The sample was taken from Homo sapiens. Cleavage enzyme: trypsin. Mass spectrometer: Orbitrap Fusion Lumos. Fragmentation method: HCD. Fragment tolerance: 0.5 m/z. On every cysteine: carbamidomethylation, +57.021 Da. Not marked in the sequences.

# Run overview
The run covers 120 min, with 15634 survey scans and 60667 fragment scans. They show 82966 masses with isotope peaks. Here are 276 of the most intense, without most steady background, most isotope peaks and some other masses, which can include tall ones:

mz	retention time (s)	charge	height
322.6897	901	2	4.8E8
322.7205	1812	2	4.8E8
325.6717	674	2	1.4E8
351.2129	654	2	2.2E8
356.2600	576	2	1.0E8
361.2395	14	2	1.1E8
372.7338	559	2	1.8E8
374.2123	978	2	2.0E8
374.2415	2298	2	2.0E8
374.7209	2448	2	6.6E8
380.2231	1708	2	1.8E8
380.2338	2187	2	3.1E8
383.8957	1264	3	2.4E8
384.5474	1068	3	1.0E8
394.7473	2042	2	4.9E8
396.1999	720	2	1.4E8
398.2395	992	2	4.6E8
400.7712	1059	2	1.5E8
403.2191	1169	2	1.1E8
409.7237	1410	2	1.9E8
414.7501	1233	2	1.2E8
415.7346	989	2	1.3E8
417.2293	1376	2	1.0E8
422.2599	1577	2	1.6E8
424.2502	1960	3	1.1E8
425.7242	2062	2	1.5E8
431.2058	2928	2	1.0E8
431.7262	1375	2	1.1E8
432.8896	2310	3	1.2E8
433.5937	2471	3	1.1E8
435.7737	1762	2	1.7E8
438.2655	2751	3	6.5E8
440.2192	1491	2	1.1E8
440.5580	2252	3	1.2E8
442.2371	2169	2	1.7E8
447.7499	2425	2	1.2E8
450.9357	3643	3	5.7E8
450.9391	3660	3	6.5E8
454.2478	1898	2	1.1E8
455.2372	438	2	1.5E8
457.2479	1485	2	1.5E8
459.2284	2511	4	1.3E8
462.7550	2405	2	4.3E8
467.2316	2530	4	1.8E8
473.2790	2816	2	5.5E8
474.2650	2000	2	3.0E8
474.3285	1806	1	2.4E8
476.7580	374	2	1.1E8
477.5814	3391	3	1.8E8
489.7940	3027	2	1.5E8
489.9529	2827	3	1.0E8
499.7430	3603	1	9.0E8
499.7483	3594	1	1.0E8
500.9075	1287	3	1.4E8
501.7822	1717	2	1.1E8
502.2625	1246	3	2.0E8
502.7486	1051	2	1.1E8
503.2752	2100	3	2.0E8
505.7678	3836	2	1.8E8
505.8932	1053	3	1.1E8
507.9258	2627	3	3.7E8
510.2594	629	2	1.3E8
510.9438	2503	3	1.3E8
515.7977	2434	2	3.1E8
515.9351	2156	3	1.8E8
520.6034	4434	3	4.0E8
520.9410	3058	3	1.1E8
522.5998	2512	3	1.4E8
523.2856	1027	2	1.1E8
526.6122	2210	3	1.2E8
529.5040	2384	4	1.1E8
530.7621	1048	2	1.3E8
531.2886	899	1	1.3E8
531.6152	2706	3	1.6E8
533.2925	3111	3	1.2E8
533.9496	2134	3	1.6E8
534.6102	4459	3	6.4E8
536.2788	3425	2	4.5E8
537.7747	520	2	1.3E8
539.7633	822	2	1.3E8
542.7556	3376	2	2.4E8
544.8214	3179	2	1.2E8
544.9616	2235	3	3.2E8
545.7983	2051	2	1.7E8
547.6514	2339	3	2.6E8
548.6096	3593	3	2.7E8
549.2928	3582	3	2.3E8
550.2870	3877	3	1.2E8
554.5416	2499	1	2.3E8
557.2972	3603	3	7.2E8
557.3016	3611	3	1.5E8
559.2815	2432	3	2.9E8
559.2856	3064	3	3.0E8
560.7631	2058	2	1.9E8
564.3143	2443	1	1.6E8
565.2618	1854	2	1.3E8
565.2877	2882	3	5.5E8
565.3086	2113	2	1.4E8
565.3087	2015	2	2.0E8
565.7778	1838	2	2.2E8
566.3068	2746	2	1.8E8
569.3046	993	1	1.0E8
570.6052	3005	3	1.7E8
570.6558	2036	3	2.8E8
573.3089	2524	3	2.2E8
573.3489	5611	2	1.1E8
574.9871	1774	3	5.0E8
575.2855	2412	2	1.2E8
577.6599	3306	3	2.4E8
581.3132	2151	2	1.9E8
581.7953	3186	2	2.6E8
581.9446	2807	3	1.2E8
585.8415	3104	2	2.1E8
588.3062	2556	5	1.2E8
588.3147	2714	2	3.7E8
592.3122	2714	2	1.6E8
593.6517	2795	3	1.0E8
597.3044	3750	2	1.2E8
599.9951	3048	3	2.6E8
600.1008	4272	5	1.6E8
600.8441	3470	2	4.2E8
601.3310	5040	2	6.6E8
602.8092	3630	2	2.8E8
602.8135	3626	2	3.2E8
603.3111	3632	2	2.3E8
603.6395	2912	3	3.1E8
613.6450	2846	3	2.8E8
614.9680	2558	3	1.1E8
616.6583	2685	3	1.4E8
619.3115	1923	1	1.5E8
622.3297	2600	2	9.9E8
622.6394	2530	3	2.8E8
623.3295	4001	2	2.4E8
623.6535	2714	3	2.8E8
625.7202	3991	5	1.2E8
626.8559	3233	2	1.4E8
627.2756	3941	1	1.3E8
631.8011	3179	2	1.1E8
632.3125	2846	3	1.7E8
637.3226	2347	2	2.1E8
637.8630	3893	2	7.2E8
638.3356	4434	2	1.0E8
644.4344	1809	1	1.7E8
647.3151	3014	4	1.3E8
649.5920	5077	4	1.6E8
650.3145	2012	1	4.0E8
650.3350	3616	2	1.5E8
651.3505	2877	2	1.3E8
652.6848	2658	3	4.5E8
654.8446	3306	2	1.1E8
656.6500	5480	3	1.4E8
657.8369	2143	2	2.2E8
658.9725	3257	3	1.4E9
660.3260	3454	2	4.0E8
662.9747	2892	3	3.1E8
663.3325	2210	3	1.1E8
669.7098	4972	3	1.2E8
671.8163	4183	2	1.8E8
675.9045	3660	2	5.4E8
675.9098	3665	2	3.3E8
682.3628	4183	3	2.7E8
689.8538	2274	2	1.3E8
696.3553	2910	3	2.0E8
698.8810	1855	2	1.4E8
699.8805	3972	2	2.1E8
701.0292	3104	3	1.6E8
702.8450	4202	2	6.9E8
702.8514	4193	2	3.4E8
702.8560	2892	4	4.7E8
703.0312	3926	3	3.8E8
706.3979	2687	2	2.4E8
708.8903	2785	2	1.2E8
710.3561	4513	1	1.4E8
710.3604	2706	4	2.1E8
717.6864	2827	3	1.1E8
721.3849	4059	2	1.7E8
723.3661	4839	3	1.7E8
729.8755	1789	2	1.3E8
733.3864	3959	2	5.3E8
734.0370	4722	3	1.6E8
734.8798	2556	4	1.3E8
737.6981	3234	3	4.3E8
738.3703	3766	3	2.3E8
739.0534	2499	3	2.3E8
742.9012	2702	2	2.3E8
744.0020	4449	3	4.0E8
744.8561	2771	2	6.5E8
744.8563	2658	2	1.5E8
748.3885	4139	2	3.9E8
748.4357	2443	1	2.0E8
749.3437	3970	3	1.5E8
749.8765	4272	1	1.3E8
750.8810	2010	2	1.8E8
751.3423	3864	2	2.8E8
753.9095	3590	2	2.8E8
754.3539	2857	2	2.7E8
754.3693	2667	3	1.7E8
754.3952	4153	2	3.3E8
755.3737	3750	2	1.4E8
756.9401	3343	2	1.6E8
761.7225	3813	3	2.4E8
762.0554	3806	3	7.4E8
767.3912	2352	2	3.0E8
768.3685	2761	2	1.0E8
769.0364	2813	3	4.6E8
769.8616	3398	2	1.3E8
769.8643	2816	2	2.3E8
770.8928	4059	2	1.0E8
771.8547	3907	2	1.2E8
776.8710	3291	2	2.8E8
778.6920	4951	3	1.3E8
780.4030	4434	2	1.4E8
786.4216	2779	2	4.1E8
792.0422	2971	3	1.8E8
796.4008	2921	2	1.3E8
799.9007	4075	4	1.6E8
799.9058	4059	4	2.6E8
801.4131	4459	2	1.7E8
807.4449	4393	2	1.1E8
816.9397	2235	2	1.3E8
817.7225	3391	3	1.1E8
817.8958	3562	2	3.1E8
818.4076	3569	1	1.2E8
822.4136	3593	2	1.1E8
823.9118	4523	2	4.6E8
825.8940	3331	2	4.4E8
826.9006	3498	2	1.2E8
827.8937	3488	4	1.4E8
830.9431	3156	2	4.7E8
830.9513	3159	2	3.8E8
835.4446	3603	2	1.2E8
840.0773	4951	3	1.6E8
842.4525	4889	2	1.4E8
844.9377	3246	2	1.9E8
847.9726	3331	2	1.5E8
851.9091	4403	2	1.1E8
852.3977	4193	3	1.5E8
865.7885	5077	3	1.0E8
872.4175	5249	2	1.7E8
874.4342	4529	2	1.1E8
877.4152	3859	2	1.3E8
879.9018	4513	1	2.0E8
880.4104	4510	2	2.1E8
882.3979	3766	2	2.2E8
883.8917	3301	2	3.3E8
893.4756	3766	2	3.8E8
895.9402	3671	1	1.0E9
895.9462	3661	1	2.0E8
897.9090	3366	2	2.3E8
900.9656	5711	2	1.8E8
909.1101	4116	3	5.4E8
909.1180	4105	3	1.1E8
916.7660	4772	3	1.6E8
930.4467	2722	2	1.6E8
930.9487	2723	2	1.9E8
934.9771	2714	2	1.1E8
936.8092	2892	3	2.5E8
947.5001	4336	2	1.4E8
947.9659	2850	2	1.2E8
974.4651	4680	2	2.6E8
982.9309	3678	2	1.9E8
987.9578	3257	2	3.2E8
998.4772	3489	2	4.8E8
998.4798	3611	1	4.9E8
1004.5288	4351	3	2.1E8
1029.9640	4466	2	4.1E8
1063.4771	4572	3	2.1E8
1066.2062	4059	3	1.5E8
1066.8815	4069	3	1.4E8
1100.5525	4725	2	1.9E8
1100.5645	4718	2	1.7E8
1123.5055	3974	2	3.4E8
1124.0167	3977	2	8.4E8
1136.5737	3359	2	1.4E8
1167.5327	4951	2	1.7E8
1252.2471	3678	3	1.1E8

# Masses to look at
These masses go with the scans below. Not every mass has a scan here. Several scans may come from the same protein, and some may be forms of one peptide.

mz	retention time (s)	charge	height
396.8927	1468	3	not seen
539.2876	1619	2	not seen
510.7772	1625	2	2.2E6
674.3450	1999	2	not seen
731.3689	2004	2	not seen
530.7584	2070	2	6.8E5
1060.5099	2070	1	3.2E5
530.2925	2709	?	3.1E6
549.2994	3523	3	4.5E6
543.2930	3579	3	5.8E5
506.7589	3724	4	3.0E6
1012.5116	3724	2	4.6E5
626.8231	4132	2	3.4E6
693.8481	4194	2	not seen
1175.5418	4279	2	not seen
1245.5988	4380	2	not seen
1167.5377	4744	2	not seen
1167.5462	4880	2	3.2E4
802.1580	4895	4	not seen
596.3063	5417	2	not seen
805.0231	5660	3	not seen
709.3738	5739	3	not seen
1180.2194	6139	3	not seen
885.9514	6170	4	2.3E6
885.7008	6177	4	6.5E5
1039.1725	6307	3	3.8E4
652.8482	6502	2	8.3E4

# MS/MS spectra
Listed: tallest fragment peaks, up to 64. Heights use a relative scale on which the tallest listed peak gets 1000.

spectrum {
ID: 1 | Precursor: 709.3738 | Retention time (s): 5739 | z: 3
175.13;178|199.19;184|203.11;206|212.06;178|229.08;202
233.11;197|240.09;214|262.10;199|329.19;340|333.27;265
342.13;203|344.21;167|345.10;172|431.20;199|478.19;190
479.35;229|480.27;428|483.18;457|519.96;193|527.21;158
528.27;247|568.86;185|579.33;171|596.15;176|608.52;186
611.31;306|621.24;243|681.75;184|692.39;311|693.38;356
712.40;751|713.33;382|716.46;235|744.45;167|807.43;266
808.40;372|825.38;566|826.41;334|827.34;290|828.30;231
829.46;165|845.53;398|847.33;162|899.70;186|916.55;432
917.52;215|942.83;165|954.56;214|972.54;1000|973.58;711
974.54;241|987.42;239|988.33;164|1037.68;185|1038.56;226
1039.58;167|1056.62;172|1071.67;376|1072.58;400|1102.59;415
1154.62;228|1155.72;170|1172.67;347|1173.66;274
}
Potential peptides:
1. KEAPGPINFTVFLTMFGEK [very high, 99%]
Protein: Myosin regulatory light chain 2, ventricular/cardiac muscle isoform (MYL2, P10916) (or a close relative)
Ions assigned: b(3) = 329.19 | y(3) = 333.27 | y(4) = 480.27 | b(5) = 483.18 | b(10)²⁺ = 528.27 | b(11)-H2O²⁺ = 568.86 | y(5) = 611.31 | b(7) = 693.38 | y(6) = 712.40 | y(6) 13C = 713.33 | b(8) = 807.43 | y(7)-NH3 = 808.40 | y(7) = 825.38 | y(7) 13C = 826.41 | y(16)²⁺ = 899.70 | b(9) = 954.56 | y(8) = 972.54 | y(8) 13C = 973.58 | b(10)-NH3 = 1038.56 | b(10)-NH3 13C = 1039.58 | y(9) = 1071.67 | b(11) = 1154.62 | b(11) 13C = 1155.72 | y(10) = 1172.67 | y(10) 13C = 1173.66

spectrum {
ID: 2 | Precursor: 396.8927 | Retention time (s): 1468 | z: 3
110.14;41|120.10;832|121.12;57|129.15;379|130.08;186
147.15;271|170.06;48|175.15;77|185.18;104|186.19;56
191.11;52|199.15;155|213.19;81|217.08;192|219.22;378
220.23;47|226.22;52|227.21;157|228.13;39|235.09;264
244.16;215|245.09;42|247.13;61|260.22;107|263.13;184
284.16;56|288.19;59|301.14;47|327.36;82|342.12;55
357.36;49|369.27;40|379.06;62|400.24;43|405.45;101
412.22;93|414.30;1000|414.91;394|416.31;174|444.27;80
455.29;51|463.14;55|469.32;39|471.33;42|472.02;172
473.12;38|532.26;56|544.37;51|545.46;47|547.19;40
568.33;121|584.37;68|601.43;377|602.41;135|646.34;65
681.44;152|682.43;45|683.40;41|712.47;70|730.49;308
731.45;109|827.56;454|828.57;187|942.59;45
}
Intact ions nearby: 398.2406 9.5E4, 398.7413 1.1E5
Potential peptides:
1. VFDPEGKGVLK [very high, 99%]
Protein: Myosin regulatory light chain 2, ventricular/cardiac muscle isoform (MYL2, P10916)
Ions assigned: immonium F = 120.10 | y(1)-H2O = 129.15 | y(1) = 147.15 | a(2) = 219.22 | y(7)³⁺ = 244.16 | b(2) = 247.13 | y(2) = 260.22 | y(6)²⁺ = 301.14 | y(8)-H2O²⁺ = 405.45 | y(8)²⁺ = 414.30 | y(4) = 416.31 | y(9)²⁺ = 472.02 | y(5) = 544.37 | y(6)-NH3 = 584.37 | y(6) = 601.43 | y(6) 13C = 602.41 | y(7)-H2O = 712.47 | y(7) = 730.49 | y(7) 13C = 731.45 | y(8) = 827.56 | y(8) 13C = 828.57 | y(9) = 942.59

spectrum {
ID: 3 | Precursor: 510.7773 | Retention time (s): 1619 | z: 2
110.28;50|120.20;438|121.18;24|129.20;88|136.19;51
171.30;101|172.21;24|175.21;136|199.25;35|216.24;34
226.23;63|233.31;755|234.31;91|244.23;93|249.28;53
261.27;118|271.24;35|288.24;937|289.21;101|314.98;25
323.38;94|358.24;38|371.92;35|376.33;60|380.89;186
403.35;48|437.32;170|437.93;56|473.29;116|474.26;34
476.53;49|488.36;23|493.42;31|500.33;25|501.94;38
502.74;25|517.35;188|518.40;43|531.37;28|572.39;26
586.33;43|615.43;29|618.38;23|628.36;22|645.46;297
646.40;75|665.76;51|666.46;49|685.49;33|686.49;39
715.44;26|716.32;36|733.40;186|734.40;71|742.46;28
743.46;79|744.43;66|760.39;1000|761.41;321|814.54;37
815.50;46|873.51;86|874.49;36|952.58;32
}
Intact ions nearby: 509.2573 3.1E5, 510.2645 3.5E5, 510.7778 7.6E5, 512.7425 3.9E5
Potential peptides:
1. FIDKNDLR [very high, 99%]
Protein: Myosin regulatory light chain 2, ventricular/cardiac muscle isoform (MYL2, P10916)
Ions assigned: y(1) = 175.21 | a(2) = 233.31 | b(2) = 261.27 | y(2)-NH3 = 271.24 | y(2) = 288.24 | y(5)²⁺ = 323.38 | b(3)-H2O = 358.24 | b(3) = 376.33 | y(6)²⁺ = 380.89 | y(3) = 403.35 | y(7)²⁺ = 437.32 | y(4)-NH3 = 500.33 | y(4) = 517.35 | y(4) 13C = 518.40 | b(5) = 618.38 | y(5)-NH3 = 628.36 | y(5) = 645.46 | y(5) 13C = 646.40 | b(6)-H2O = 715.44 | b(6)-NH3 = 716.32 | b(6) = 733.40 | b(6) 13C = 734.40 | y(6)-H2O = 742.46 | y(6)-NH3 = 743.46 | y(6) = 760.39 | y(6) 13C = 761.41 | y(7) = 873.51 | y(7) 13C = 874.49

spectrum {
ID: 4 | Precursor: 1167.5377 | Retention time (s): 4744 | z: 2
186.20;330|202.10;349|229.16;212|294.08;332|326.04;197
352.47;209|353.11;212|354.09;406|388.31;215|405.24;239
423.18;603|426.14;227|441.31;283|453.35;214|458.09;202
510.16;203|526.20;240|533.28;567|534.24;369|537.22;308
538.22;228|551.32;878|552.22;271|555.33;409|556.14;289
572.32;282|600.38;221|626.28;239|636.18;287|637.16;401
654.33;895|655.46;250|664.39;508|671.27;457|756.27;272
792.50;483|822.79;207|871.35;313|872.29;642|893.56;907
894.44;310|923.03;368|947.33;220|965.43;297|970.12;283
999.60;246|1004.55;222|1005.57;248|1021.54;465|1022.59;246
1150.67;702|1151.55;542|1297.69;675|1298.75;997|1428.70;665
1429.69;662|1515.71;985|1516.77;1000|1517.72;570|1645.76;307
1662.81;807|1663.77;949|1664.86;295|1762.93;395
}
Potential peptides:
1. AGGANSNVFSMFEQ[+0.9840]TQIQEFK [low, 50%]
2. AGGANSNVFSMFEQTQ[+0.9840]IQEFK [very low, 20%]
3. AGGANSNVFSMFEQTQIQEFK via the M+1 peak [very low, 10%]
Protein: Myosin regulatory light chain 2, ventricular/cardiac muscle isoform (MYL2, P10916)
Ions assigned (top candidate): b(3) = 186.20 | a(4) = 229.16 | y(2) = 294.08 | b(5)-H2O = 353.11 | b(5)-NH3 = 354.09 | y(3)-H2O = 405.24 | y(3) = 423.18 | b(6)-NH3 = 441.31 | b(6) = 458.09 | y(4) = 551.32 | y(4) 13C = 552.22 | b(7)-NH3 = 555.33 | b(7) = 572.32 | b(8)-NH3 = 654.33 | b(8)-NH3 13C = 655.46 | y(5) = 664.39 | b(8) = 671.27 | y(6) = 792.50 | y(7) = 893.56 | y(7) 13C = 894.44 | y(8)-H2O = 1004.55 | y(8)-NH3 = 1005.57 | y(8) = 1022.59 | y(10) = 1298.75 | y(11) = 1429.69 | y(12) = 1516.77 | y(12) 13C = 1517.72 | y(13) = 1663.77 | y(13) 13C = 1664.86 | y(14) = 1762.93

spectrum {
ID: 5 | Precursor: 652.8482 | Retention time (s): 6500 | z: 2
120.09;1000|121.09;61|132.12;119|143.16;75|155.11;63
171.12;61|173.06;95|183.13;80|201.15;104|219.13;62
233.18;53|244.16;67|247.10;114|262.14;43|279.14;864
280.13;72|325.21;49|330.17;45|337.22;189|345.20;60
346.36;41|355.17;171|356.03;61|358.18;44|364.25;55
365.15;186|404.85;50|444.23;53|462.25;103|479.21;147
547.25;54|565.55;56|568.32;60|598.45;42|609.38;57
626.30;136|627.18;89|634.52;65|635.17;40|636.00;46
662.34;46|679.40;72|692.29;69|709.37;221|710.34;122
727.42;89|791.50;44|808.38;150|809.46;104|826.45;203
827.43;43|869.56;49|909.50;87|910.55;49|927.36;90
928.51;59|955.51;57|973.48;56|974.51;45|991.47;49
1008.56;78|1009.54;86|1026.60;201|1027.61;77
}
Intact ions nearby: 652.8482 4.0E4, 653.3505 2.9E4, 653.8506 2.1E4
Potential peptides:
1. EAPGPINFTVFL [very high, 99%]
Protein: Myosin regulatory light chain 2, ventricular/cardiac muscle isoform (MYL2, P10916) (or a close relative)
Ions assigned: immonium F = 120.09 | y(1) = 132.12 | a(2) = 173.06 | b(2)-H2O = 183.13 | b(2) = 201.15 | y(2) = 279.14 | b(4)-H2O = 337.22 | b(4) = 355.17 | y(4)-NH3 = 462.25 | y(4) = 479.21 | b(6)-H2O = 547.25 | y(5) = 626.30 | b(7)-NH3 = 662.34 | b(7) = 679.40 | b(8)-H2O = 808.38 | b(8) = 826.45 | b(8) 13C = 827.43 | b(9)-H2O = 909.50 | b(9) = 927.36 | b(9) 13C = 928.51 | b(10)-H2O = 1008.56 | b(10)-NH3 = 1009.54 | b(10) = 1026.60 | b(10) 13C = 1027.61

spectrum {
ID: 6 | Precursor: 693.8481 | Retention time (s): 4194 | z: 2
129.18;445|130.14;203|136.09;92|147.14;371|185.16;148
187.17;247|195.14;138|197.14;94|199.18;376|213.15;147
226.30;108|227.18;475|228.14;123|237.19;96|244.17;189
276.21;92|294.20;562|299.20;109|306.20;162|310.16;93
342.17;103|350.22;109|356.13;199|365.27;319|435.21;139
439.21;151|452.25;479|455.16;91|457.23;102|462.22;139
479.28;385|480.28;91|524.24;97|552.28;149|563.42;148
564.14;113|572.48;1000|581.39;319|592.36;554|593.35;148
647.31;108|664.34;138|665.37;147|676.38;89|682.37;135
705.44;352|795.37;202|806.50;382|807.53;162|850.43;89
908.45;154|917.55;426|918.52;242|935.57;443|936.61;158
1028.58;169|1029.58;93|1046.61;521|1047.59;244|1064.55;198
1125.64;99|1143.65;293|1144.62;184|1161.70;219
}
Potential peptides:
1. GADPE[-18.0106]ETILNAFK [moderate, 70%]
2. GADPEE[-18.0106]TILNAFK [very low, 15%]
Protein: Myosin regulatory light chain 2, ventricular/cardiac muscle isoform (MYL2, P10916)
Ions assigned (top candidate): b(2) or y(1)-H2O = 129.18 | y(1) = 147.14 | b(3) = 244.17 | y(2)-H2O = 276.21 | y(2) = 294.20 | y(3) = 365.27 | b(5) = 452.25 | y(4)-NH3 = 462.22 | y(4) = 479.28 | y(4) 13C = 480.28 | y(10)²⁺ = 572.48 | b(6) = 581.39 | y(5) = 592.36 | y(5) 13C = 593.35 | b(7)-H2O = 664.34 | y(12)²⁺ = 665.37 | b(7) = 682.37 | y(6) = 705.44 | b(8) = 795.37 | y(7) = 806.50 | y(7) 13C = 807.53 | b(9) = 908.45 | y(8) = 935.57 | y(8) 13C = 936.61 | y(9)-H2O = 1028.58 | y(9) = 1046.61 | y(9) 13C = 1047.59 | y(10)-H2O = 1125.64 | y(10) = 1143.65 | y(10) 13C = 1144.62

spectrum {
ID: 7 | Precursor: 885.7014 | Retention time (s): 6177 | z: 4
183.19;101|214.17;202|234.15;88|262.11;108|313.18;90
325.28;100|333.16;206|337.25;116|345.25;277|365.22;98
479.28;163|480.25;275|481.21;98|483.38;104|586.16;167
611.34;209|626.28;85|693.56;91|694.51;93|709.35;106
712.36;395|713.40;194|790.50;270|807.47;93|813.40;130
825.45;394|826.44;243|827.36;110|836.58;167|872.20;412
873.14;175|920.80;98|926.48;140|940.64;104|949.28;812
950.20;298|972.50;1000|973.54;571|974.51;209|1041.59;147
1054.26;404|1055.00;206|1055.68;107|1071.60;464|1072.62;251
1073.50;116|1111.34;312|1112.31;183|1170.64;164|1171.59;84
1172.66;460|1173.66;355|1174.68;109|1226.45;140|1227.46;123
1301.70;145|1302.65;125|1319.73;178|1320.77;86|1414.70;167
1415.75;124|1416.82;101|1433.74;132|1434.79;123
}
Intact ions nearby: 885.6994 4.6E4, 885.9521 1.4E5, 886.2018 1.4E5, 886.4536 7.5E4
Relative to scan 1, the neutral mass is about 1413.68 Da heavier. Shared peaks include that scan's y(3), y(4), y(5), y(6), y(7), y(8), y(9) and y(10).
Potential peptides:
1. VNVKNEEIDEMIKEAPGPINFTVFLTMFGEK [very high, 99%]
Protein: Myosin regulatory light chain 2, ventricular/cardiac muscle isoform (MYL2, P10916)
Ions assigned: b(2) = 214.17 | b(3) = 313.18 | y(3) = 333.16 | y(4) = 480.25 | y(4) 13C = 481.21 | y(5) = 611.34 | y(6) = 712.36 | y(6) 13C = 713.40 | y(7)-H2O = 807.47 | b(7) = 813.40 | y(7) = 825.45 | y(7) 13C = 826.44 | b(14)²⁺ = 836.58 | b(15)²⁺ = 872.20 | b(16)²⁺ = 920.80 | b(8) = 926.48 | b(17)²⁺ = 949.28 | y(8) = 972.50 | y(8) 13C = 973.54 | b(9) = 1041.59 | b(19)²⁺ = 1054.26 | y(9) = 1071.60 | y(9) 13C = 1072.62 | b(20)²⁺ = 1111.34 | b(10) = 1170.64 | b(10) 13C = 1171.59 | y(10) = 1172.66 | y(10) 13C = 1173.66 | b(11) or y(11)-H2O = 1301.70 | y(11) = 1319.73 | y(11) 13C = 1320.77 | b(12) = 1414.70 | y(12) = 1433.74 | y(12) 13C = 1434.79

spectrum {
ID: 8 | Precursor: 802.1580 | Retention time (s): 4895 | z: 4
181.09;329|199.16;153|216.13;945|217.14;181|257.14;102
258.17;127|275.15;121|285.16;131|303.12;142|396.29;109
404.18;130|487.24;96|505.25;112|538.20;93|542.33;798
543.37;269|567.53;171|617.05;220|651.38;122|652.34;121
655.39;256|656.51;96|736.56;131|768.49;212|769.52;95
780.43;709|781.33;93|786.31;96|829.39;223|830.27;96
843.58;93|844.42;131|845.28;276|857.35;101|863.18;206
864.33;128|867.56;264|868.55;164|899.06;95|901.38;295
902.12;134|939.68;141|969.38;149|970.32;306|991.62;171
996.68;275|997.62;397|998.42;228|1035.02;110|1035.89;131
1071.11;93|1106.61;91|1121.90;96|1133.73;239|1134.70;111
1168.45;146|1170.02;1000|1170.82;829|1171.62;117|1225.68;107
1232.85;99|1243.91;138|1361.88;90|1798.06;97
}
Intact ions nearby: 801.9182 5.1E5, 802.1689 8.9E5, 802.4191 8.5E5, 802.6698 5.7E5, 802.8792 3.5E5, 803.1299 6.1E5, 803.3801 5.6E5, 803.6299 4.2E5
Potential peptides:
1. SQSSN[+0.9840]DTFPTAMHIAAAIEVHEVLLPGLQK [moderate, 75%]
Protein: Fumarate hydratase, mitochondrial (FH, P07954), if the peptide is right
Ions assigned: b(2)-NH3 = 199.16 | b(2) = 216.13 | y(2)-H2O = 257.14 | y(2)-NH3 = 258.17 | y(2) = 275.15 | b(3)-H2O = 285.16 | b(3) = 303.12 | b(5)-H2O = 487.24 | b(5) = 505.25 | y(5) = 542.33 | y(5) 13C = 543.37 | y(10)²⁺ = 567.53 | y(11)²⁺ = 617.05 | y(6) = 655.39 | y(6) 13C = 656.51 | y(7) = 768.49 | y(7) 13C = 769.52 | y(22)³⁺ or b(22)³⁺ = 780.43 | y(23)³⁺ = 829.39 | y(16)²⁺ = 844.42 | y(24)³⁺ = 863.18 | y(8) = 867.56 | y(8) 13C = 868.55 | y(17)²⁺ or y(25)³⁺ = 901.38 | y(26)³⁺ = 939.68 | y(18)²⁺ = 969.38 | y(9) = 996.68 | y(28)³⁺ = 997.62 | y(19)²⁺ = 1035.02 | y(10) = 1133.73 | y(10) 13C = 1134.70 | b(22)²⁺ or y(22)²⁺ = 1170.02 | y(11) = 1232.85 | y(12) = 1361.88

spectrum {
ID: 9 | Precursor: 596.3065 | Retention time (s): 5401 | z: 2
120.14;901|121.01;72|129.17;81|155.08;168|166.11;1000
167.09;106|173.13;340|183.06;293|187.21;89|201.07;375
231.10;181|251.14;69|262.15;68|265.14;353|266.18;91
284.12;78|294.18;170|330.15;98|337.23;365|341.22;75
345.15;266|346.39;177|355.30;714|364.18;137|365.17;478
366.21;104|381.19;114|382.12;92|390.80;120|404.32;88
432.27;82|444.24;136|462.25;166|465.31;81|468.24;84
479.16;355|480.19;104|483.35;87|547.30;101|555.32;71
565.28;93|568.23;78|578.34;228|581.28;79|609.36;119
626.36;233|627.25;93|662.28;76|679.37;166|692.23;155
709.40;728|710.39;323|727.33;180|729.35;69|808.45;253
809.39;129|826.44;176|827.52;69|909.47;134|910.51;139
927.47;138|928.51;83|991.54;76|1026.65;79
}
Against scan 5, this peptide measures about 113.08 Da lighter. Recurring here: scan 5's b(2), b(4), b(7), b(8), b(9) and b(10). Shifted by that mass: that scan's y(2) to 166.11 (y(1) here), y(4) to 366.21 (y(3) here).
Potential peptides:
1. EAPGPINFTVF [very high, 99%]
Protein: Myosin regulatory light chain 2, ventricular/cardiac muscle isoform (MYL2, P10916) (or a close relative)
Ions assigned: immonium F = 120.14 | y(1) = 166.11 | a(2) = 173.13 | b(2)-H2O = 183.06 | b(2) = 201.07 | y(2) = 265.14 | b(4)-H2O = 337.23 | b(4) = 355.30 | y(3) = 366.21 | b(6)-H2O = 547.30 | b(6) = 565.28 | y(5)-H2O = 609.36 | b(7)-NH3 = 662.28 | b(7) = 679.37 | b(8)-H2O = 808.45 | b(8) = 826.44 | b(8) 13C = 827.52 | b(9)-H2O = 909.47 | b(9)-NH3 = 910.51 | b(9) = 927.47 | b(9) 13C = 928.51 | y(9) = 991.54 | b(10) = 1026.65

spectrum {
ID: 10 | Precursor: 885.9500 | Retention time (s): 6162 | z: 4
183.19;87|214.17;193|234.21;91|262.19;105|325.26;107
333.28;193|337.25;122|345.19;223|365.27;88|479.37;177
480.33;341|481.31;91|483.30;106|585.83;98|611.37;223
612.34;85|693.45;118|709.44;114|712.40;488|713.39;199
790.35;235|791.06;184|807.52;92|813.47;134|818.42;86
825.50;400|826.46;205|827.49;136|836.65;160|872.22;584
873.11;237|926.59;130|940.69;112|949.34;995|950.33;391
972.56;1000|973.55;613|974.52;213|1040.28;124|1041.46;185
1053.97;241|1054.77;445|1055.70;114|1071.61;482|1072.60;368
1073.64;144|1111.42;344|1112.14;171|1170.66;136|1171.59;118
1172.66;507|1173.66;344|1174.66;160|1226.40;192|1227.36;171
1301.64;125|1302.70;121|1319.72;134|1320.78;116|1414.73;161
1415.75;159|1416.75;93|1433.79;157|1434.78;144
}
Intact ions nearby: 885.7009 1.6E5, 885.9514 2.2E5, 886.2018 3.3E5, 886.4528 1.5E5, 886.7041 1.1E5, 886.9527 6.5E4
Potential peptides:
1. VNVKNEEIDEMIKEAPGPINFTVFLTMFGEK via the M+1 peak [moderate, 70%]
2. VNVKNEEIDEMIKEAPGPIN[+0.9840]FTVFLTMFGEK [very low, 10%]
Protein: Myosin regulatory light chain 2, ventricular/cardiac muscle isoform (MYL2, P10916)
Ions assigned (top candidate): b(2) = 214.17 | y(3) = 333.28 | y(4) = 480.33 | y(4) 13C = 481.31 | b(10)²⁺ = 585.83 | y(5) = 611.37 | y(5) 13C = 612.34 | y(19)³⁺ = 709.44 | y(6) = 712.40 | y(6) 13C = 713.39 | b(21)³⁺ = 790.35 | y(21)³⁺ = 791.06 | y(7)-H2O = 807.52 | b(7) = 813.47 | y(7) = 825.50 | y(7) 13C = 826.46 | b(14)²⁺ = 836.65 | b(15)²⁺ = 872.22 | b(8) = 926.59 | b(17)²⁺ = 949.34 | y(8) = 972.56 | y(8) 13C = 973.55 | b(9) = 1041.46 | b(19)²⁺ = 1053.97 | y(9) = 1071.61 | y(9) 13C = 1072.60 | b(20)²⁺ = 1111.42 | b(10) = 1170.66 | b(10) 13C = 1171.59 | y(10) = 1172.66 | y(10) 13C = 1173.66 | b(22)-H2O²⁺ = 1226.40 | b(11) = 1301.64 | y(11) = 1319.72 | y(11) 13C = 1320.78 | b(12) = 1414.73 | y(12) = 1433.79 | y(12) 13C = 1434.78

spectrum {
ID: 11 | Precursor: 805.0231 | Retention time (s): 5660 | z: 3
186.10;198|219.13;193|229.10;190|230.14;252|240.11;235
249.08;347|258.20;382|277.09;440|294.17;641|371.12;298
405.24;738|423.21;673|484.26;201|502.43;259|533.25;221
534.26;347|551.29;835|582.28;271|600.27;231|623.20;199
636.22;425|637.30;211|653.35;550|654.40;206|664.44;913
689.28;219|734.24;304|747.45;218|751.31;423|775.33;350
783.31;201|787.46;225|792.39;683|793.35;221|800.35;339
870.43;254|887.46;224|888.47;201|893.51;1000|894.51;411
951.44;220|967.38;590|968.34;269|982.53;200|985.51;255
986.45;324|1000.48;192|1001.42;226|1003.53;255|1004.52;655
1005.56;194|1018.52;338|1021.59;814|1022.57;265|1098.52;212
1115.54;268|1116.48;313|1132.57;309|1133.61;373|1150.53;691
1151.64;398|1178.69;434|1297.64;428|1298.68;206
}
Potential peptides:
1. AGGANS[+79.9663]NVFSMFEQTQIQEFK [high, 95%]
Protein: Myosin regulatory light chain 2, ventricular/cardiac muscle isoform (MYL2, P10916)
Ions assigned: b(3) = 186.10 | a(4) = 229.10 | y(2) = 294.17 | b(5) = 371.12 | y(3) = 423.21 | b(10)-H2O²⁺ = 484.26 | y(4)-H2O = 533.25 | y(4) = 551.29 | b(12)-H2O²⁺ = 623.20 | b(8)-H3PO4 = 653.35 | b(8)-H3PO4 13C = 654.40 | y(5) = 664.44 | b(8)-NH3 = 734.24 | b(8) = 751.31 | y(6) = 792.39 | y(6) 13C = 793.35 | b(9)-H3PO4 = 800.35 | b(10)-H3PO4 = 887.46 | y(7) = 893.51 | y(7) 13C = 894.51 | b(10) = 985.51 | y(8)-H2O = 1003.53 | y(8) = 1021.59 | y(8) 13C = 1022.57 | b(11) = 1116.48 | y(9) = 1150.53 | y(9) 13C = 1151.64 | y(10) = 1297.64 | y(10) 13C = 1298.68

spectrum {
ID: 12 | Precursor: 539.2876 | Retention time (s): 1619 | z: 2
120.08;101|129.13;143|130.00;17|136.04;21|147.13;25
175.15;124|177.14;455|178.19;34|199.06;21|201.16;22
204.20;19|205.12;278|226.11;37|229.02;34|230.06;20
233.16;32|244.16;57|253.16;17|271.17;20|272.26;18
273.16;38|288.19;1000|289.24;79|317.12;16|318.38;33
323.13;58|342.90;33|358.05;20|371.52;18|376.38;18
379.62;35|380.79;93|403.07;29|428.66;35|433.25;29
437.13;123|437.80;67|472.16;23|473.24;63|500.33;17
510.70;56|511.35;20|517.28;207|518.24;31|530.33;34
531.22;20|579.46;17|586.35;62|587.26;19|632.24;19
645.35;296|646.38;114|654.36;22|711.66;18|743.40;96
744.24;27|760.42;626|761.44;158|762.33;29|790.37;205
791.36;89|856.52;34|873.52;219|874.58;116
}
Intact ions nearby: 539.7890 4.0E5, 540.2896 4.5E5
Relative to scan 3, the neutral mass is about 57.02 Da heavier. The peaks in common include scan 3's y(1), y(2), y(4), y(5), y(6), y(6)²⁺, y(7) and y(7)²⁺. Moved by the same mass: scan 3's b(3) to 433.25 (b(4) here), b(6) to 790.37 (b(7) here).
Potential peptides:
1. GFIDKNDLR [very high, 99%]
Protein: Myosin regulatory light chain 2, ventricular/cardiac muscle isoform (MYL2, P10916)
Ions assigned: immonium F = 120.08 | y(1) = 175.15 | a(2) = 177.14 | b(2) = 205.12 | y(2) = 288.19 | y(6)²⁺ = 380.79 | b(4) = 433.25 | y(7)²⁺ = 437.13 | y(4) = 517.28 | y(4) 13C = 518.24 | parent-H2O²⁺ = 530.33 | y(5) = 645.35 | y(5) 13C = 646.38 | y(6)-NH3 = 743.40 | y(6)-NH3 13C = 744.24 | y(6) = 760.42 | y(6) 13C = 761.44 | b(7) = 790.37 | b(7) 13C = 791.36 | y(7)-NH3 = 856.52 | y(7) = 873.52 | y(7) 13C = 874.58

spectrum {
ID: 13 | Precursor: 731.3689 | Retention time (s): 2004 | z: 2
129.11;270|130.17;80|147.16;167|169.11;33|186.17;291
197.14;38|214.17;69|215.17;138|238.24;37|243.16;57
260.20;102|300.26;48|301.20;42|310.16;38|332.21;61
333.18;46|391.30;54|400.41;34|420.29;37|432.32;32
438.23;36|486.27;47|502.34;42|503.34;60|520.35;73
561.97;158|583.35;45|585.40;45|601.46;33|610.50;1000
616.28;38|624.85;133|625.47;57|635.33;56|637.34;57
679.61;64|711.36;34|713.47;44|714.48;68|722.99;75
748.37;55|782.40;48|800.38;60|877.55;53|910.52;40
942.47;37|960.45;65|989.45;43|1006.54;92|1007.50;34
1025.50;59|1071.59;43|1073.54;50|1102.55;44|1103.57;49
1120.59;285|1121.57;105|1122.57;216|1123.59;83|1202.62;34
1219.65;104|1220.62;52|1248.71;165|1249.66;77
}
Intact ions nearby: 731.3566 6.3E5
Potential peptides:
1. NVKNEEIDEMIK [very high, 99%]
Protein: Myosin regulatory light chain 2, ventricular/cardiac muscle isoform (MYL2, P10916)
Ions assigned: y(1)-H2O = 129.11 | y(1) = 147.16 | a(2) = 186.17 | b(2)-NH3 = 197.14 | b(2) = 214.17 | y(2)-NH3 = 243.16 | y(2) = 260.20 | y(3) = 391.30 | b(4)-H2O = 438.23 | y(4)-H2O = 502.34 | y(4)-NH3 = 503.34 | y(4) = 520.35 | b(5) = 585.40 | y(10)²⁺ = 624.85 | y(5) = 635.33 | b(6) = 714.48 | y(6) = 748.37 | y(7) = 877.55 | b(8) = 942.47 | y(8)-NH3 = 989.45 | y(8) = 1006.54 | y(8) 13C = 1007.50 | b(9) = 1071.59 | y(9)-H2O = 1102.55 | y(9)-NH3 = 1103.57 | y(9) = 1120.59 | y(9) 13C = 1121.57 | b(10) = 1202.62 | y(10) = 1248.71 | y(10) 13C = 1249.66

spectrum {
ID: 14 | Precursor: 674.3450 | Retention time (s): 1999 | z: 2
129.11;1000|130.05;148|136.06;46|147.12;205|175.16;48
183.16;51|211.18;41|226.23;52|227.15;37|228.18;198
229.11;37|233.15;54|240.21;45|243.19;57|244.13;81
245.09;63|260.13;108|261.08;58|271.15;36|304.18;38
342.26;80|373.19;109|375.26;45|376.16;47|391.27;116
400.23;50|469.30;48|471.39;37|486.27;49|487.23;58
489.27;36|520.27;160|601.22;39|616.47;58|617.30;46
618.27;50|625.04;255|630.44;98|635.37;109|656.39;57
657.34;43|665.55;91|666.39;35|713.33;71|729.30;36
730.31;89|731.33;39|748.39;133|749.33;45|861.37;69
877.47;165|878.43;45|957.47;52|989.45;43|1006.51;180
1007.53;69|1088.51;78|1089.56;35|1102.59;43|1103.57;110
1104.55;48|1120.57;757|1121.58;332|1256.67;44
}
Against scan 13, this peptide measures about 114.05 Da lighter. Recurring here: that scan's y(3), y(4), y(5), y(6), y(7), y(8), y(9) and y(10)²⁺. Shifted by that mass: that scan's b(5) to 471.39 (b(4) here), b(9) to 957.47 (b(8) here), b(10) to 1088.51 (b(9) here).
Potential peptides:
1. VKNEEIDEMIK [very high, 99%]
Protein: Myosin regulatory light chain 2, ventricular/cardiac muscle isoform (MYL2, P10916)
Ions assigned: y(1)-H2O = 129.11 | y(1) = 147.12 | b(2)-NH3 = 211.18 | b(2) = 228.18 | y(2)-NH3 = 243.19 | y(2) = 260.13 | b(3) = 342.26 | y(3)-H2O = 373.19 | y(3) = 391.27 | b(4) = 471.39 | y(4) = 520.27 | y(5)-NH3 = 618.27 | y(10)²⁺ = 625.04 | y(5) = 635.37 | parent-H2O²⁺ = 665.55 | b(6) = 713.33 | y(6)-H2O = 730.31 | y(6) = 748.39 | y(6) 13C = 749.33 | y(7) = 877.47 | y(7) 13C = 878.43 | b(8) = 957.47 | y(8)-NH3 = 989.45 | y(8) = 1006.51 | y(8) 13C = 1007.53 | b(9) = 1088.51 | b(9) 13C = 1089.56 | y(9)-H2O = 1102.59 | y(9)-NH3 = 1103.57 | y(9)-NH3 13C = 1104.55 | y(9) = 1120.57 | y(9) 13C = 1121.58

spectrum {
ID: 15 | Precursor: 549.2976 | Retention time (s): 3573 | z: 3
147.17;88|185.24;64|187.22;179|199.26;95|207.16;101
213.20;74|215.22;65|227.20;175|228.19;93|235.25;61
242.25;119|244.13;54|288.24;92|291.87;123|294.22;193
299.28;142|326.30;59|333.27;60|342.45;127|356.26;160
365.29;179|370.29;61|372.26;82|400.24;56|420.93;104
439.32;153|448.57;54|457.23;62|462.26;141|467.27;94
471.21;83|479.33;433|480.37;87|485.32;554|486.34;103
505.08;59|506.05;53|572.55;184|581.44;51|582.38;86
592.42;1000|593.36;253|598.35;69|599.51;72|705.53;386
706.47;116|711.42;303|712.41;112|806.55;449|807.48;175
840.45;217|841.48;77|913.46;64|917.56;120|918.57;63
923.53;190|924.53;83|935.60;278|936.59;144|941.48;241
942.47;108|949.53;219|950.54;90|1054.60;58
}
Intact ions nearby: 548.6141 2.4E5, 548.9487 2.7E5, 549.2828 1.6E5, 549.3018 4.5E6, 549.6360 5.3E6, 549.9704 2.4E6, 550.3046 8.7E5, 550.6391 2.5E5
Potential peptides:
1. LKGADPEETILNAFK [very high, 99%]
Protein: Myosin regulatory light chain 2, ventricular/cardiac muscle isoform (MYL2, P10916)
Ions assigned: y(1) = 147.17 | b(2) = 242.25 | b(6)²⁺ = 291.87 | y(2) = 294.22 | b(3) = 299.28 | b(7)²⁺ = 356.26 | y(3) = 365.29 | b(4) = 370.29 | b(8)²⁺ = 420.93 | y(4)-NH3 or b(9)-H2O²⁺ = 462.26 | b(5)-H2O = 467.27 | b(9)²⁺ = 471.21 | y(4) = 479.33 | y(4) 13C = 480.37 | b(5) = 485.32 | b(5) 13C = 486.34 | y(10)-H2O²⁺ = 572.55 | y(10)²⁺ = 581.44 | b(6) = 582.38 | y(5) = 592.42 | y(5) 13C = 593.36 | y(6) = 705.53 | y(6) 13C = 706.47 | b(7) = 711.42 | b(7) 13C = 712.41 | y(7) = 806.55 | y(7) 13C = 807.48 | b(8) = 840.45 | b(8) 13C = 841.48 | y(8)-H2O = 917.56 | b(9)-H2O = 923.53 | b(9)-H2O 13C = 924.53 | y(8) = 935.60 | y(8) 13C = 936.59 | b(9) = 941.48 | b(9) 13C = 942.47 | b(10) = 1054.60

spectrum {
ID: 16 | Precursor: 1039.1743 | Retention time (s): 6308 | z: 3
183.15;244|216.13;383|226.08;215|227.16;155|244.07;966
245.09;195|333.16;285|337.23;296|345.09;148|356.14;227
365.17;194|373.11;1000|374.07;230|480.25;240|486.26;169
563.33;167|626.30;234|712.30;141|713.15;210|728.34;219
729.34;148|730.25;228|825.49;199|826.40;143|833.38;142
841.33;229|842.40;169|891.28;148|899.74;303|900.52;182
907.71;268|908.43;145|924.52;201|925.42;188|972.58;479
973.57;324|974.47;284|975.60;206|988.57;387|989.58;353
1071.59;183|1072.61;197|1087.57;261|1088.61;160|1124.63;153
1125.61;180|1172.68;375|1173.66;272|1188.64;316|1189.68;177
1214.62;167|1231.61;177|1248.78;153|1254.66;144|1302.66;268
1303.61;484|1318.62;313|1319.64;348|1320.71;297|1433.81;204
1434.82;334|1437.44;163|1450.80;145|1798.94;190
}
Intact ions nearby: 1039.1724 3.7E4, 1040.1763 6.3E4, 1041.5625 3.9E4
Potential peptides:
1. NEEIDEMIKEAPGPINFTVFLTM[+15.9949]FGEK [moderate, 75%]
2. NEEIDEM[+15.9949]IKEAPGPINFTVFLTMFGEK [very low, 20%]
3. NEEIDEMIKEAP[+15.9949]GPINFTVFLTMFGEK [very low, 5%]
Protein: Myosin regulatory light chain 2, ventricular/cardiac muscle isoform (MYL2, P10916)
Ions assigned (top candidate): a(2) = 216.13 | b(2)-H2O = 226.08 | b(2) = 244.07 | y(3) = 333.16 | a(3) = 345.09 | b(3)-NH3 = 356.14 | b(3) = 373.11 | b(3) 13C = 374.07 | y(4) = 480.25 | b(4) = 486.26 | b(6)-H2O = 712.30 | y(6) = 728.34 | b(6) = 730.25 | a(7) or y(22)-H2O³⁺ = 833.38 | y(7) = 841.33 | b(16)²⁺ = 891.28 | y(16)²⁺ = 907.71 | y(8) = 988.57 | y(19)²⁺ = 1071.59 | y(9) = 1087.57 | y(9) 13C = 1088.61 | y(10) = 1188.64 | y(10) 13C = 1189.68 | b(10)-NH3 = 1214.62 | b(10) = 1231.61 | b(11) = 1302.66 | b(23)²⁺ = 1318.62

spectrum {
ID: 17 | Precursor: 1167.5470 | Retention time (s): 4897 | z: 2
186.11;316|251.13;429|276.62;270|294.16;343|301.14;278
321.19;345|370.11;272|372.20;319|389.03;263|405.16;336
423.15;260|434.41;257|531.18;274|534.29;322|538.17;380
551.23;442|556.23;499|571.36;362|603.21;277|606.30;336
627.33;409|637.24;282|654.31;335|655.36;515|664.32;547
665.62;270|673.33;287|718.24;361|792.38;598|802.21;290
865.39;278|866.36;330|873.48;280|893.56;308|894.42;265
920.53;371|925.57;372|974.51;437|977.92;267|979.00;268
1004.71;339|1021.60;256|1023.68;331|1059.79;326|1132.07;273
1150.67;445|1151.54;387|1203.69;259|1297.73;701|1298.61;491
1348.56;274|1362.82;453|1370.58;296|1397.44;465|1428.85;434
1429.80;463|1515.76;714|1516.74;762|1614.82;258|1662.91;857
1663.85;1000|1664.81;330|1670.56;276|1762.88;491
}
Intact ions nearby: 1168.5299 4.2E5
Compared with scan 11, the neutral mass is about 78.97 Da lighter. Shared peaks include that scan's y(3), y(4), y(5), y(6), y(7), y(8), y(9) and y(10).
Potential peptides:
1. AGGAN[+0.9840]SNVFSMFEQTQIQEFK [high, 90%]
Protein: Myosin regulatory light chain 2, ventricular/cardiac muscle isoform (MYL2, P10916)
Ions assigned: b(3) = 186.11 | y(2) = 294.16 | b(5) = 372.20 | y(3) = 423.15 | y(4) = 551.23 | b(7)-NH3 = 556.23 | b(8)-H2O = 654.31 | b(8)-NH3 = 655.36 | y(5) = 664.32 | y(6) = 792.38 | b(9)-NH3 = 802.21 | y(7) = 893.56 | y(8) = 1021.60 | y(20)²⁺ = 1132.07 | y(9) = 1150.67 | y(9) 13C = 1151.54 | y(10) = 1297.73 | y(10) 13C = 1298.61 | y(11) = 1428.85 | y(11) 13C = 1429.80 | y(12) = 1515.76 | y(12) 13C = 1516.74 | y(13) = 1662.91 | y(13) 13C = 1663.85 | b(16) = 1670.56

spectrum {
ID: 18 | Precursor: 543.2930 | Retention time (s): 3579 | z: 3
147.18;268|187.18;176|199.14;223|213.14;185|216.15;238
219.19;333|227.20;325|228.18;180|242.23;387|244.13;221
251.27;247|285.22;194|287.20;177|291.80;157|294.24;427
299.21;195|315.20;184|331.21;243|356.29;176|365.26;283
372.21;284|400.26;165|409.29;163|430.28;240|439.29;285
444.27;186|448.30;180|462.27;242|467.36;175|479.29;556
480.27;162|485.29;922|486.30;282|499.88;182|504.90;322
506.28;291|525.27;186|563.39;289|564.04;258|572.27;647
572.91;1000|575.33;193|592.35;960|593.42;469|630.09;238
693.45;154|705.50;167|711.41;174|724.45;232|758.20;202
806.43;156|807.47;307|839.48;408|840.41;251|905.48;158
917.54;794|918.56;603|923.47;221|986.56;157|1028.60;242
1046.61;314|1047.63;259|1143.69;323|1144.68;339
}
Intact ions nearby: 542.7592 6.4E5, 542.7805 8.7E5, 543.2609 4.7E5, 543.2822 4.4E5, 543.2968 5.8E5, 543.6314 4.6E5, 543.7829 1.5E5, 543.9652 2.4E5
Potential peptides:
1. LKGADPEET[-18.0106]ILNAFK [low, 50%]
2. LKGADPEE[-18.0106]TILNAFK [very low, 35%]
3. LKGADPE[-18.0106]ETILNAFK [very low, 5%]
Protein: Myosin regulatory light chain 2, ventricular/cardiac muscle isoform (MYL2, P10916)
Ions assigned (top candidate): y(1) = 147.18 | b(2) = 242.23 | b(6)²⁺ = 291.80 | y(2) = 294.24 | b(3) = 299.21 | b(7)²⁺ = 356.29 | y(3) = 365.26 | b(9)²⁺ or y(4)-NH3 = 462.27 | b(5)-H2O = 467.36 | y(4) = 479.29 | y(4) 13C = 480.27 | b(5) = 485.29 | b(5) 13C = 486.30 | y(10)²⁺ = 572.27 | b(11)²⁺ or y(5)-NH3 = 575.33 | y(5) = 592.35 | y(5) 13C = 593.42 | y(11)²⁺ = 630.09 | y(6) = 705.50 | b(7) = 711.41 | y(14)²⁺ = 758.20 | b(9)-H2O = 905.48 | y(8) = 917.54 | b(9) = 923.47 | y(9)-H2O = 1028.60 | y(9) = 1046.61 | y(9) 13C = 1047.63 | y(10) = 1143.69

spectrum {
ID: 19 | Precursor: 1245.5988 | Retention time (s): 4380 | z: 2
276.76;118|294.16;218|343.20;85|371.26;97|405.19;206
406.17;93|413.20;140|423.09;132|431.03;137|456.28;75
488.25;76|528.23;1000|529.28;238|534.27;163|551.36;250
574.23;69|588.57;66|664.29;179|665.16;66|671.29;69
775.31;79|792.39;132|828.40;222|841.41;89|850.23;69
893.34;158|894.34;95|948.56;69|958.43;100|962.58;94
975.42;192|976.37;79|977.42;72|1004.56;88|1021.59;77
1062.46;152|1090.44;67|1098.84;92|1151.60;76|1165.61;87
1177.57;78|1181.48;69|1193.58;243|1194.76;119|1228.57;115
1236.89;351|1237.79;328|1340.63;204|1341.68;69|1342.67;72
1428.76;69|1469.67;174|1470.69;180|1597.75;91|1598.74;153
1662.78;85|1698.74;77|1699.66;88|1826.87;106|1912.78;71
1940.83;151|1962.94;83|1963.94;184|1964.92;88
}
Against scan 17, this peptide measures about 156.10 Da heavier. The peaks in common include scan 17's y(3), y(4), y(5), y(6), y(7), y(8), y(11) and y(13). Moved by the same mass: that scan's b(5) to 528.23 (b(6) here), b(16) to 1826.87 (b(17) here).
Potential peptides:
1. RAGGAN[+0.9840]SNVFSMFEQTQIQEFK [high, 90%]
Protein: Myosin regulatory light chain 2, ventricular/cardiac muscle isoform (MYL2, P10916)
Ions assigned: y(2) = 294.16 | y(3)-H2O = 405.19 | b(5) = 413.20 | y(3) = 423.09 | b(6) = 528.23 | b(6) 13C = 529.28 | y(4)-NH3 = 534.27 | y(4) = 551.36 | y(5) = 664.29 | y(5) 13C = 665.16 | y(6)-NH3 = 775.31 | y(6) = 792.39 | b(9) = 828.40 | y(7) = 893.34 | y(7) 13C = 894.34 | b(10)-NH3 = 958.43 | b(10) = 975.42 | b(10) 13C = 976.37 | y(8)-NH3 = 1004.56 | y(8) = 1021.59 | b(11) = 1062.46 | b(12) = 1193.58 | b(12) 13C = 1194.76 | parent-H2O²⁺ = 1236.89 | b(13) = 1340.63 | b(13) 13C = 1341.68 | y(11) = 1428.76 | b(14) = 1469.67 | b(14) 13C = 1470.69 | b(15) = 1597.75 | y(13) = 1662.78 | b(16) = 1698.74 | b(16) 13C = 1699.66 | b(17) = 1826.87 | y(16) = 1962.94

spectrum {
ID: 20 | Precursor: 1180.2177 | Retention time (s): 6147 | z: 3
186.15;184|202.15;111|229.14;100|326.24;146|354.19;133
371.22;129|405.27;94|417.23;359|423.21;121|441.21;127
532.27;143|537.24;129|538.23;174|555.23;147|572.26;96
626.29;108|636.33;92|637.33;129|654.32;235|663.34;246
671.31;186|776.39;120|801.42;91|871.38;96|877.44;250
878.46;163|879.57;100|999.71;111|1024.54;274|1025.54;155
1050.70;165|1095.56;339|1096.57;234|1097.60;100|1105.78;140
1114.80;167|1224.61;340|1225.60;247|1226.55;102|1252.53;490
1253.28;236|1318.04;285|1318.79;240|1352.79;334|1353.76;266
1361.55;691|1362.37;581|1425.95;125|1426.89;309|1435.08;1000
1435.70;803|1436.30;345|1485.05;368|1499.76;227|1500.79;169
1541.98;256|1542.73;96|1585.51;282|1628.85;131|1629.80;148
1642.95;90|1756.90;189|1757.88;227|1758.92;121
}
Potential peptides:
1. AGGANSNVFSMFEQTQIQEFKEAFTIMDQNR [very high, 99%]
Protein: Myosin regulatory light chain 2, ventricular/cardiac muscle isoform (MYL2, P10916)
Ions assigned: b(3) = 186.15 | a(4) = 229.14 | b(5)-NH3 = 354.19 | b(5) = 371.22 | y(3) = 417.23 | b(6)-NH3 = 441.21 | y(4) = 532.27 | b(7)-NH3 = 555.23 | b(7) = 572.26 | b(8)-NH3 = 654.32 | y(5) = 663.34 | b(8) = 671.31 | y(6) = 776.39 | b(9)-NH3 = 801.42 | y(7) = 877.44 | y(7) 13C = 878.46 | y(16)²⁺ = 999.71 | y(8) = 1024.54 | y(8) 13C = 1025.54 | y(9) = 1095.56 | y(9) 13C = 1096.57 | y(10) = 1224.61 | y(10) 13C = 1225.60 | y(20)²⁺ = 1252.53 | y(21)²⁺ = 1318.04 | y(11) = 1352.79 | y(11) 13C = 1353.76 | y(22)²⁺ = 1361.55 | y(23)-H2O²⁺ = 1425.95 | y(23)²⁺ = 1435.08 | y(12) = 1499.76 | y(12) 13C = 1500.79 | y(13) = 1628.85 | y(13) 13C = 1629.80 | y(14) = 1756.90 | y(14) 13C = 1757.88

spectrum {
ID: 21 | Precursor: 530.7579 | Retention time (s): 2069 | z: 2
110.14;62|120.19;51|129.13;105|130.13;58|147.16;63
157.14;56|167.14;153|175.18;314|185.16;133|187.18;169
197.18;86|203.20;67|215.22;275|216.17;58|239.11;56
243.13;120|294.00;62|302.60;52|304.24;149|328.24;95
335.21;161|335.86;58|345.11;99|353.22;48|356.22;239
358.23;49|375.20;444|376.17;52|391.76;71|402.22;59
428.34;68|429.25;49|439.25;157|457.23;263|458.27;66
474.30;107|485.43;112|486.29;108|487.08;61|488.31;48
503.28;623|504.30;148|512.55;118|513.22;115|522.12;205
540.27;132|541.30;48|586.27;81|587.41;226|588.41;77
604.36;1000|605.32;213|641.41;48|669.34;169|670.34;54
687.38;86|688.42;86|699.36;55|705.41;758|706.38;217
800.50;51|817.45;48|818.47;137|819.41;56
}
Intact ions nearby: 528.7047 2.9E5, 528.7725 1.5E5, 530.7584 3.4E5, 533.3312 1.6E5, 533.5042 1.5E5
Potential peptides:
1. E[-18.0106]MLTTQAER [high, 85%]
Protein: Myosin regulatory light chain 2, ventricular/cardiac muscle isoform (MYL2, P10916)
Ions assigned: y(1)-H2O = 157.14 | y(1) = 175.18 | a(2) = 215.22 | b(2) = 243.13 | y(2) = 304.24 | a(3) = 328.24 | y(6)²⁺ = 353.22 | b(3) = 356.22 | y(3)-NH3 = 358.23 | y(3) = 375.20 | y(3) 13C = 376.17 | b(4)-H2O = 439.25 | b(4) = 457.23 | b(4) 13C = 458.27 | y(4) = 503.28 | y(4) 13C = 504.30 | b(5)-H2O = 540.27 | b(5)-H2O 13C = 541.30 | y(5) = 604.36 | y(5) 13C = 605.32 | b(6)-NH3 = 669.34 | b(6)-NH3 13C = 670.34 | y(6)-H2O = 687.38 | y(6)-NH3 = 688.42 | y(6) = 705.41 | y(6) 13C = 706.38 | y(7)-H2O = 800.50 | y(7) = 818.47 | y(7) 13C = 819.41

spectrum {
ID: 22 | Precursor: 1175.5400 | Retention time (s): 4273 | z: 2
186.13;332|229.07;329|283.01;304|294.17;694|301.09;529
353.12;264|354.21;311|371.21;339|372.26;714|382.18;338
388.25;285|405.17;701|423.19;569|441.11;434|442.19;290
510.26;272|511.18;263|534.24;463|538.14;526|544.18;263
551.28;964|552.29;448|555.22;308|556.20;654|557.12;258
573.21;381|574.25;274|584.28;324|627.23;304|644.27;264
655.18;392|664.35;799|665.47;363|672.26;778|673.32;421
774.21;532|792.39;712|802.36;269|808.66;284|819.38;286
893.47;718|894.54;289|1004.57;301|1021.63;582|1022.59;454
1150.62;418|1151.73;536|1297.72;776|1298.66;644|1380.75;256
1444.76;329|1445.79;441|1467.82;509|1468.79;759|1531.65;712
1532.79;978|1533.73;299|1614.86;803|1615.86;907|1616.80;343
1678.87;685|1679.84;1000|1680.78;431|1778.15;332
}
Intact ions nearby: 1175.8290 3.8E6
Compared with scan 17, this peptide measures about 15.99 Da heavier. The peaks in common include scan 17's y(3), y(4), y(5), y(6), y(7), y(8), y(9) and y(10). Moved by the same mass: that scan's y(11) to 1444.76, y(12) to 1531.65, y(13) to 1678.87.
Potential peptides:
1. AGGANSN[+0.9840]VFSM[+15.9949]FEQTQIQEFK [low, 50%]
2. AGGAN[+0.9840]SNVFSM[+15.9949]FEQTQIQEFK [low, 40%]
Protein: Myosin regulatory light chain 2, ventricular/cardiac muscle isoform (MYL2, P10916)
Ions assigned (top candidate): b(3) = 186.13 | y(2) = 294.17 | b(5)-H2O = 353.12 | b(5) = 371.21 | y(3) = 423.19 | y(4) = 551.28 | y(4) 13C = 552.29 | b(7)-H2O = 555.22 | b(7)-NH3 = 556.20 | b(7)-NH3 13C = 557.12 | b(7) = 573.21 | a(8) = 644.27 | y(5) = 664.35 | y(5) 13C = 665.47 | b(8) = 672.26 | b(8) 13C = 673.32 | y(6) = 792.39 | b(9)-NH3 = 802.36 | b(9) = 819.38 | y(7) = 893.47 | y(7) 13C = 894.54 | y(8) = 1021.63 | y(8) 13C = 1022.59 | y(9) = 1150.62 | y(10) = 1297.72 | y(10) 13C = 1298.66 | y(11) = 1444.76 | y(12) = 1531.65 | y(13) = 1678.87

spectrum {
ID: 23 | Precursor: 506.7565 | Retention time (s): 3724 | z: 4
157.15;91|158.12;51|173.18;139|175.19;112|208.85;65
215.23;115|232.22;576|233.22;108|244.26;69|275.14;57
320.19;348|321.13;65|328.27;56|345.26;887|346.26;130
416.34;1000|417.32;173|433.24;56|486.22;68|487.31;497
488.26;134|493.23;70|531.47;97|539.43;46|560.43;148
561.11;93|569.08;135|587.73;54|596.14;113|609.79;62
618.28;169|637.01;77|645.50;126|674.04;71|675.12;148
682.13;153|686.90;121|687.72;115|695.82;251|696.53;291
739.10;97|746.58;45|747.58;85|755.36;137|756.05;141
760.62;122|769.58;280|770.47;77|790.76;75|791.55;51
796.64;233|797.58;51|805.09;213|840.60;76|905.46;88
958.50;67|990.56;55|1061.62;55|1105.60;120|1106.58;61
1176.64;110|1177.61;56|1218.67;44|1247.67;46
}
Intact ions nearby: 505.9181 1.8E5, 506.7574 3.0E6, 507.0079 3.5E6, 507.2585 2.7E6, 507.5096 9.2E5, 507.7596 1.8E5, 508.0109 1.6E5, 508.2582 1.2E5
Potential peptides:
1. DGFIDKNDLRDTFAALGR [high, 90%]
Protein: Myosin regulatory light chain 2, ventricular/cardiac muscle isoform (MYL2, P10916)
Ions assigned: y(1)-H2O = 157.15 | b(2) or y(3)²⁺ = 173.18 | y(1) = 175.19 | y(4)²⁺ = 208.85 | y(2)-NH3 = 215.23 | y(2) = 232.22 | y(5)²⁺ = 244.26 | b(3) = 320.19 | y(3)-NH3 = 328.27 | y(3) = 345.26 | y(4) = 416.34 | y(4) 13C = 417.32 | b(4) = 433.24 | y(5) = 487.31 | y(5) 13C = 488.26 | y(10)²⁺ = 560.43 | y(15)³⁺ = 569.08 | b(10)²⁺ = 587.73 | y(16)³⁺ or y(11)²⁺ = 618.28 | b(11)²⁺ = 645.50 | y(12)²⁺ = 675.12 | b(12)-H2O²⁺ = 686.90 | b(12)²⁺ = 695.82 | y(13)²⁺ = 739.10 | b(13)-H2O²⁺ = 760.62 | b(13)²⁺ = 769.58 | y(14)²⁺ = 796.64 | b(14)²⁺ = 805.09 | b(15)²⁺ = 840.60 | b(8) = 905.46

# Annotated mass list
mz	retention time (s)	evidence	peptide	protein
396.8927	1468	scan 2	VFDPEGKGVLK	MYL2
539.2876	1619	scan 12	GFIDKNDLR	MYL2
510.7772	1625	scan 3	FIDKNDLR	MYL2
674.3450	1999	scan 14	VKNEEIDEMIK	MYL2
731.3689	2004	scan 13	NVKNEEIDEMIK	MYL2
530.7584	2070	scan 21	E[-18.0106]MLTTQAER	MYL2
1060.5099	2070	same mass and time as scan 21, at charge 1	E[-18.0106]MLTTQAER	MYL2
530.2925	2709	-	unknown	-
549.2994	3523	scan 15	LKGADPEETILNAFK	MYL2
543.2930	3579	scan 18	LKGADPEET[-18.0106]ILNAFK (site uncertain)	MYL2
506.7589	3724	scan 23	DGFIDKNDLRDTFAALGR	MYL2
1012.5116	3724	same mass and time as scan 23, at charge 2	DGFIDKNDLRDTFAALGR	MYL2
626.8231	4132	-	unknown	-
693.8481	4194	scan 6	GADPE[-18.0106]ETILNAFK (site uncertain)	MYL2
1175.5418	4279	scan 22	AGGANSN[+0.9840]VFSM[+15.9949]FEQTQIQEFK (site uncertain)	MYL2
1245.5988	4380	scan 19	RAGGAN[+0.9840]SNVFSMFEQTQIQEFK	MYL2
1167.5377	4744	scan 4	AGGANSNVFSMFEQ[+0.9840]TQIQEFK (modification uncertain)	MYL2
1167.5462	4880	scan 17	AGGAN[+0.9840]SNVFSMFEQTQIQEFK	MYL2
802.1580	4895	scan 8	SQSSN[+0.9840]DTFPTAMHIAAAIEVHEVLLPGLQK (uncertain)	FH, if the peptide is right
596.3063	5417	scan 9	EAPGPINFTVF	MYL2 (or a close relative)
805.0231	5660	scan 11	AGGANS[+79.9663]NVFSMFEQTQIQEFK	MYL2
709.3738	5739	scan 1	KEAPGPINFTVFLTMFGEK	MYL2 (or a close relative)
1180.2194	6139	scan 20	AGGANSNVFSMFEQTQIQEFKEAFTIMDQNR	MYL2
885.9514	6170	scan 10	VNVKNEEIDEMIKEAPGPINFTVFLTMFGEK via the M+1 peak (uncertain)	MYL2
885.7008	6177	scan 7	VNVKNEEIDEMIKEAPGPINFTVFLTMFGEK	MYL2
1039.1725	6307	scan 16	NEEIDEMIKEAPGPINFTVFLTM[+15.9949]FGEK (site uncertain)	MYL2
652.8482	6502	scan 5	EAPGPINFTVFL	MYL2 (or a close relative)

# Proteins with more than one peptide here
- Scans 1, 2, 3, 4, 5, 6, 7, 9, 10, 11, 12, 13, 14, 15, 16, 17, 18, 19, 20, 21, 22 and 23: 17 peptides of Myosin regulatory light chain 2, ventricular/cardiac muscle isoform (MYL2, P10916). These scans cover residues 9-115 and 121-129 of its 166 residues. 3 of the peptides could also come from a close relative.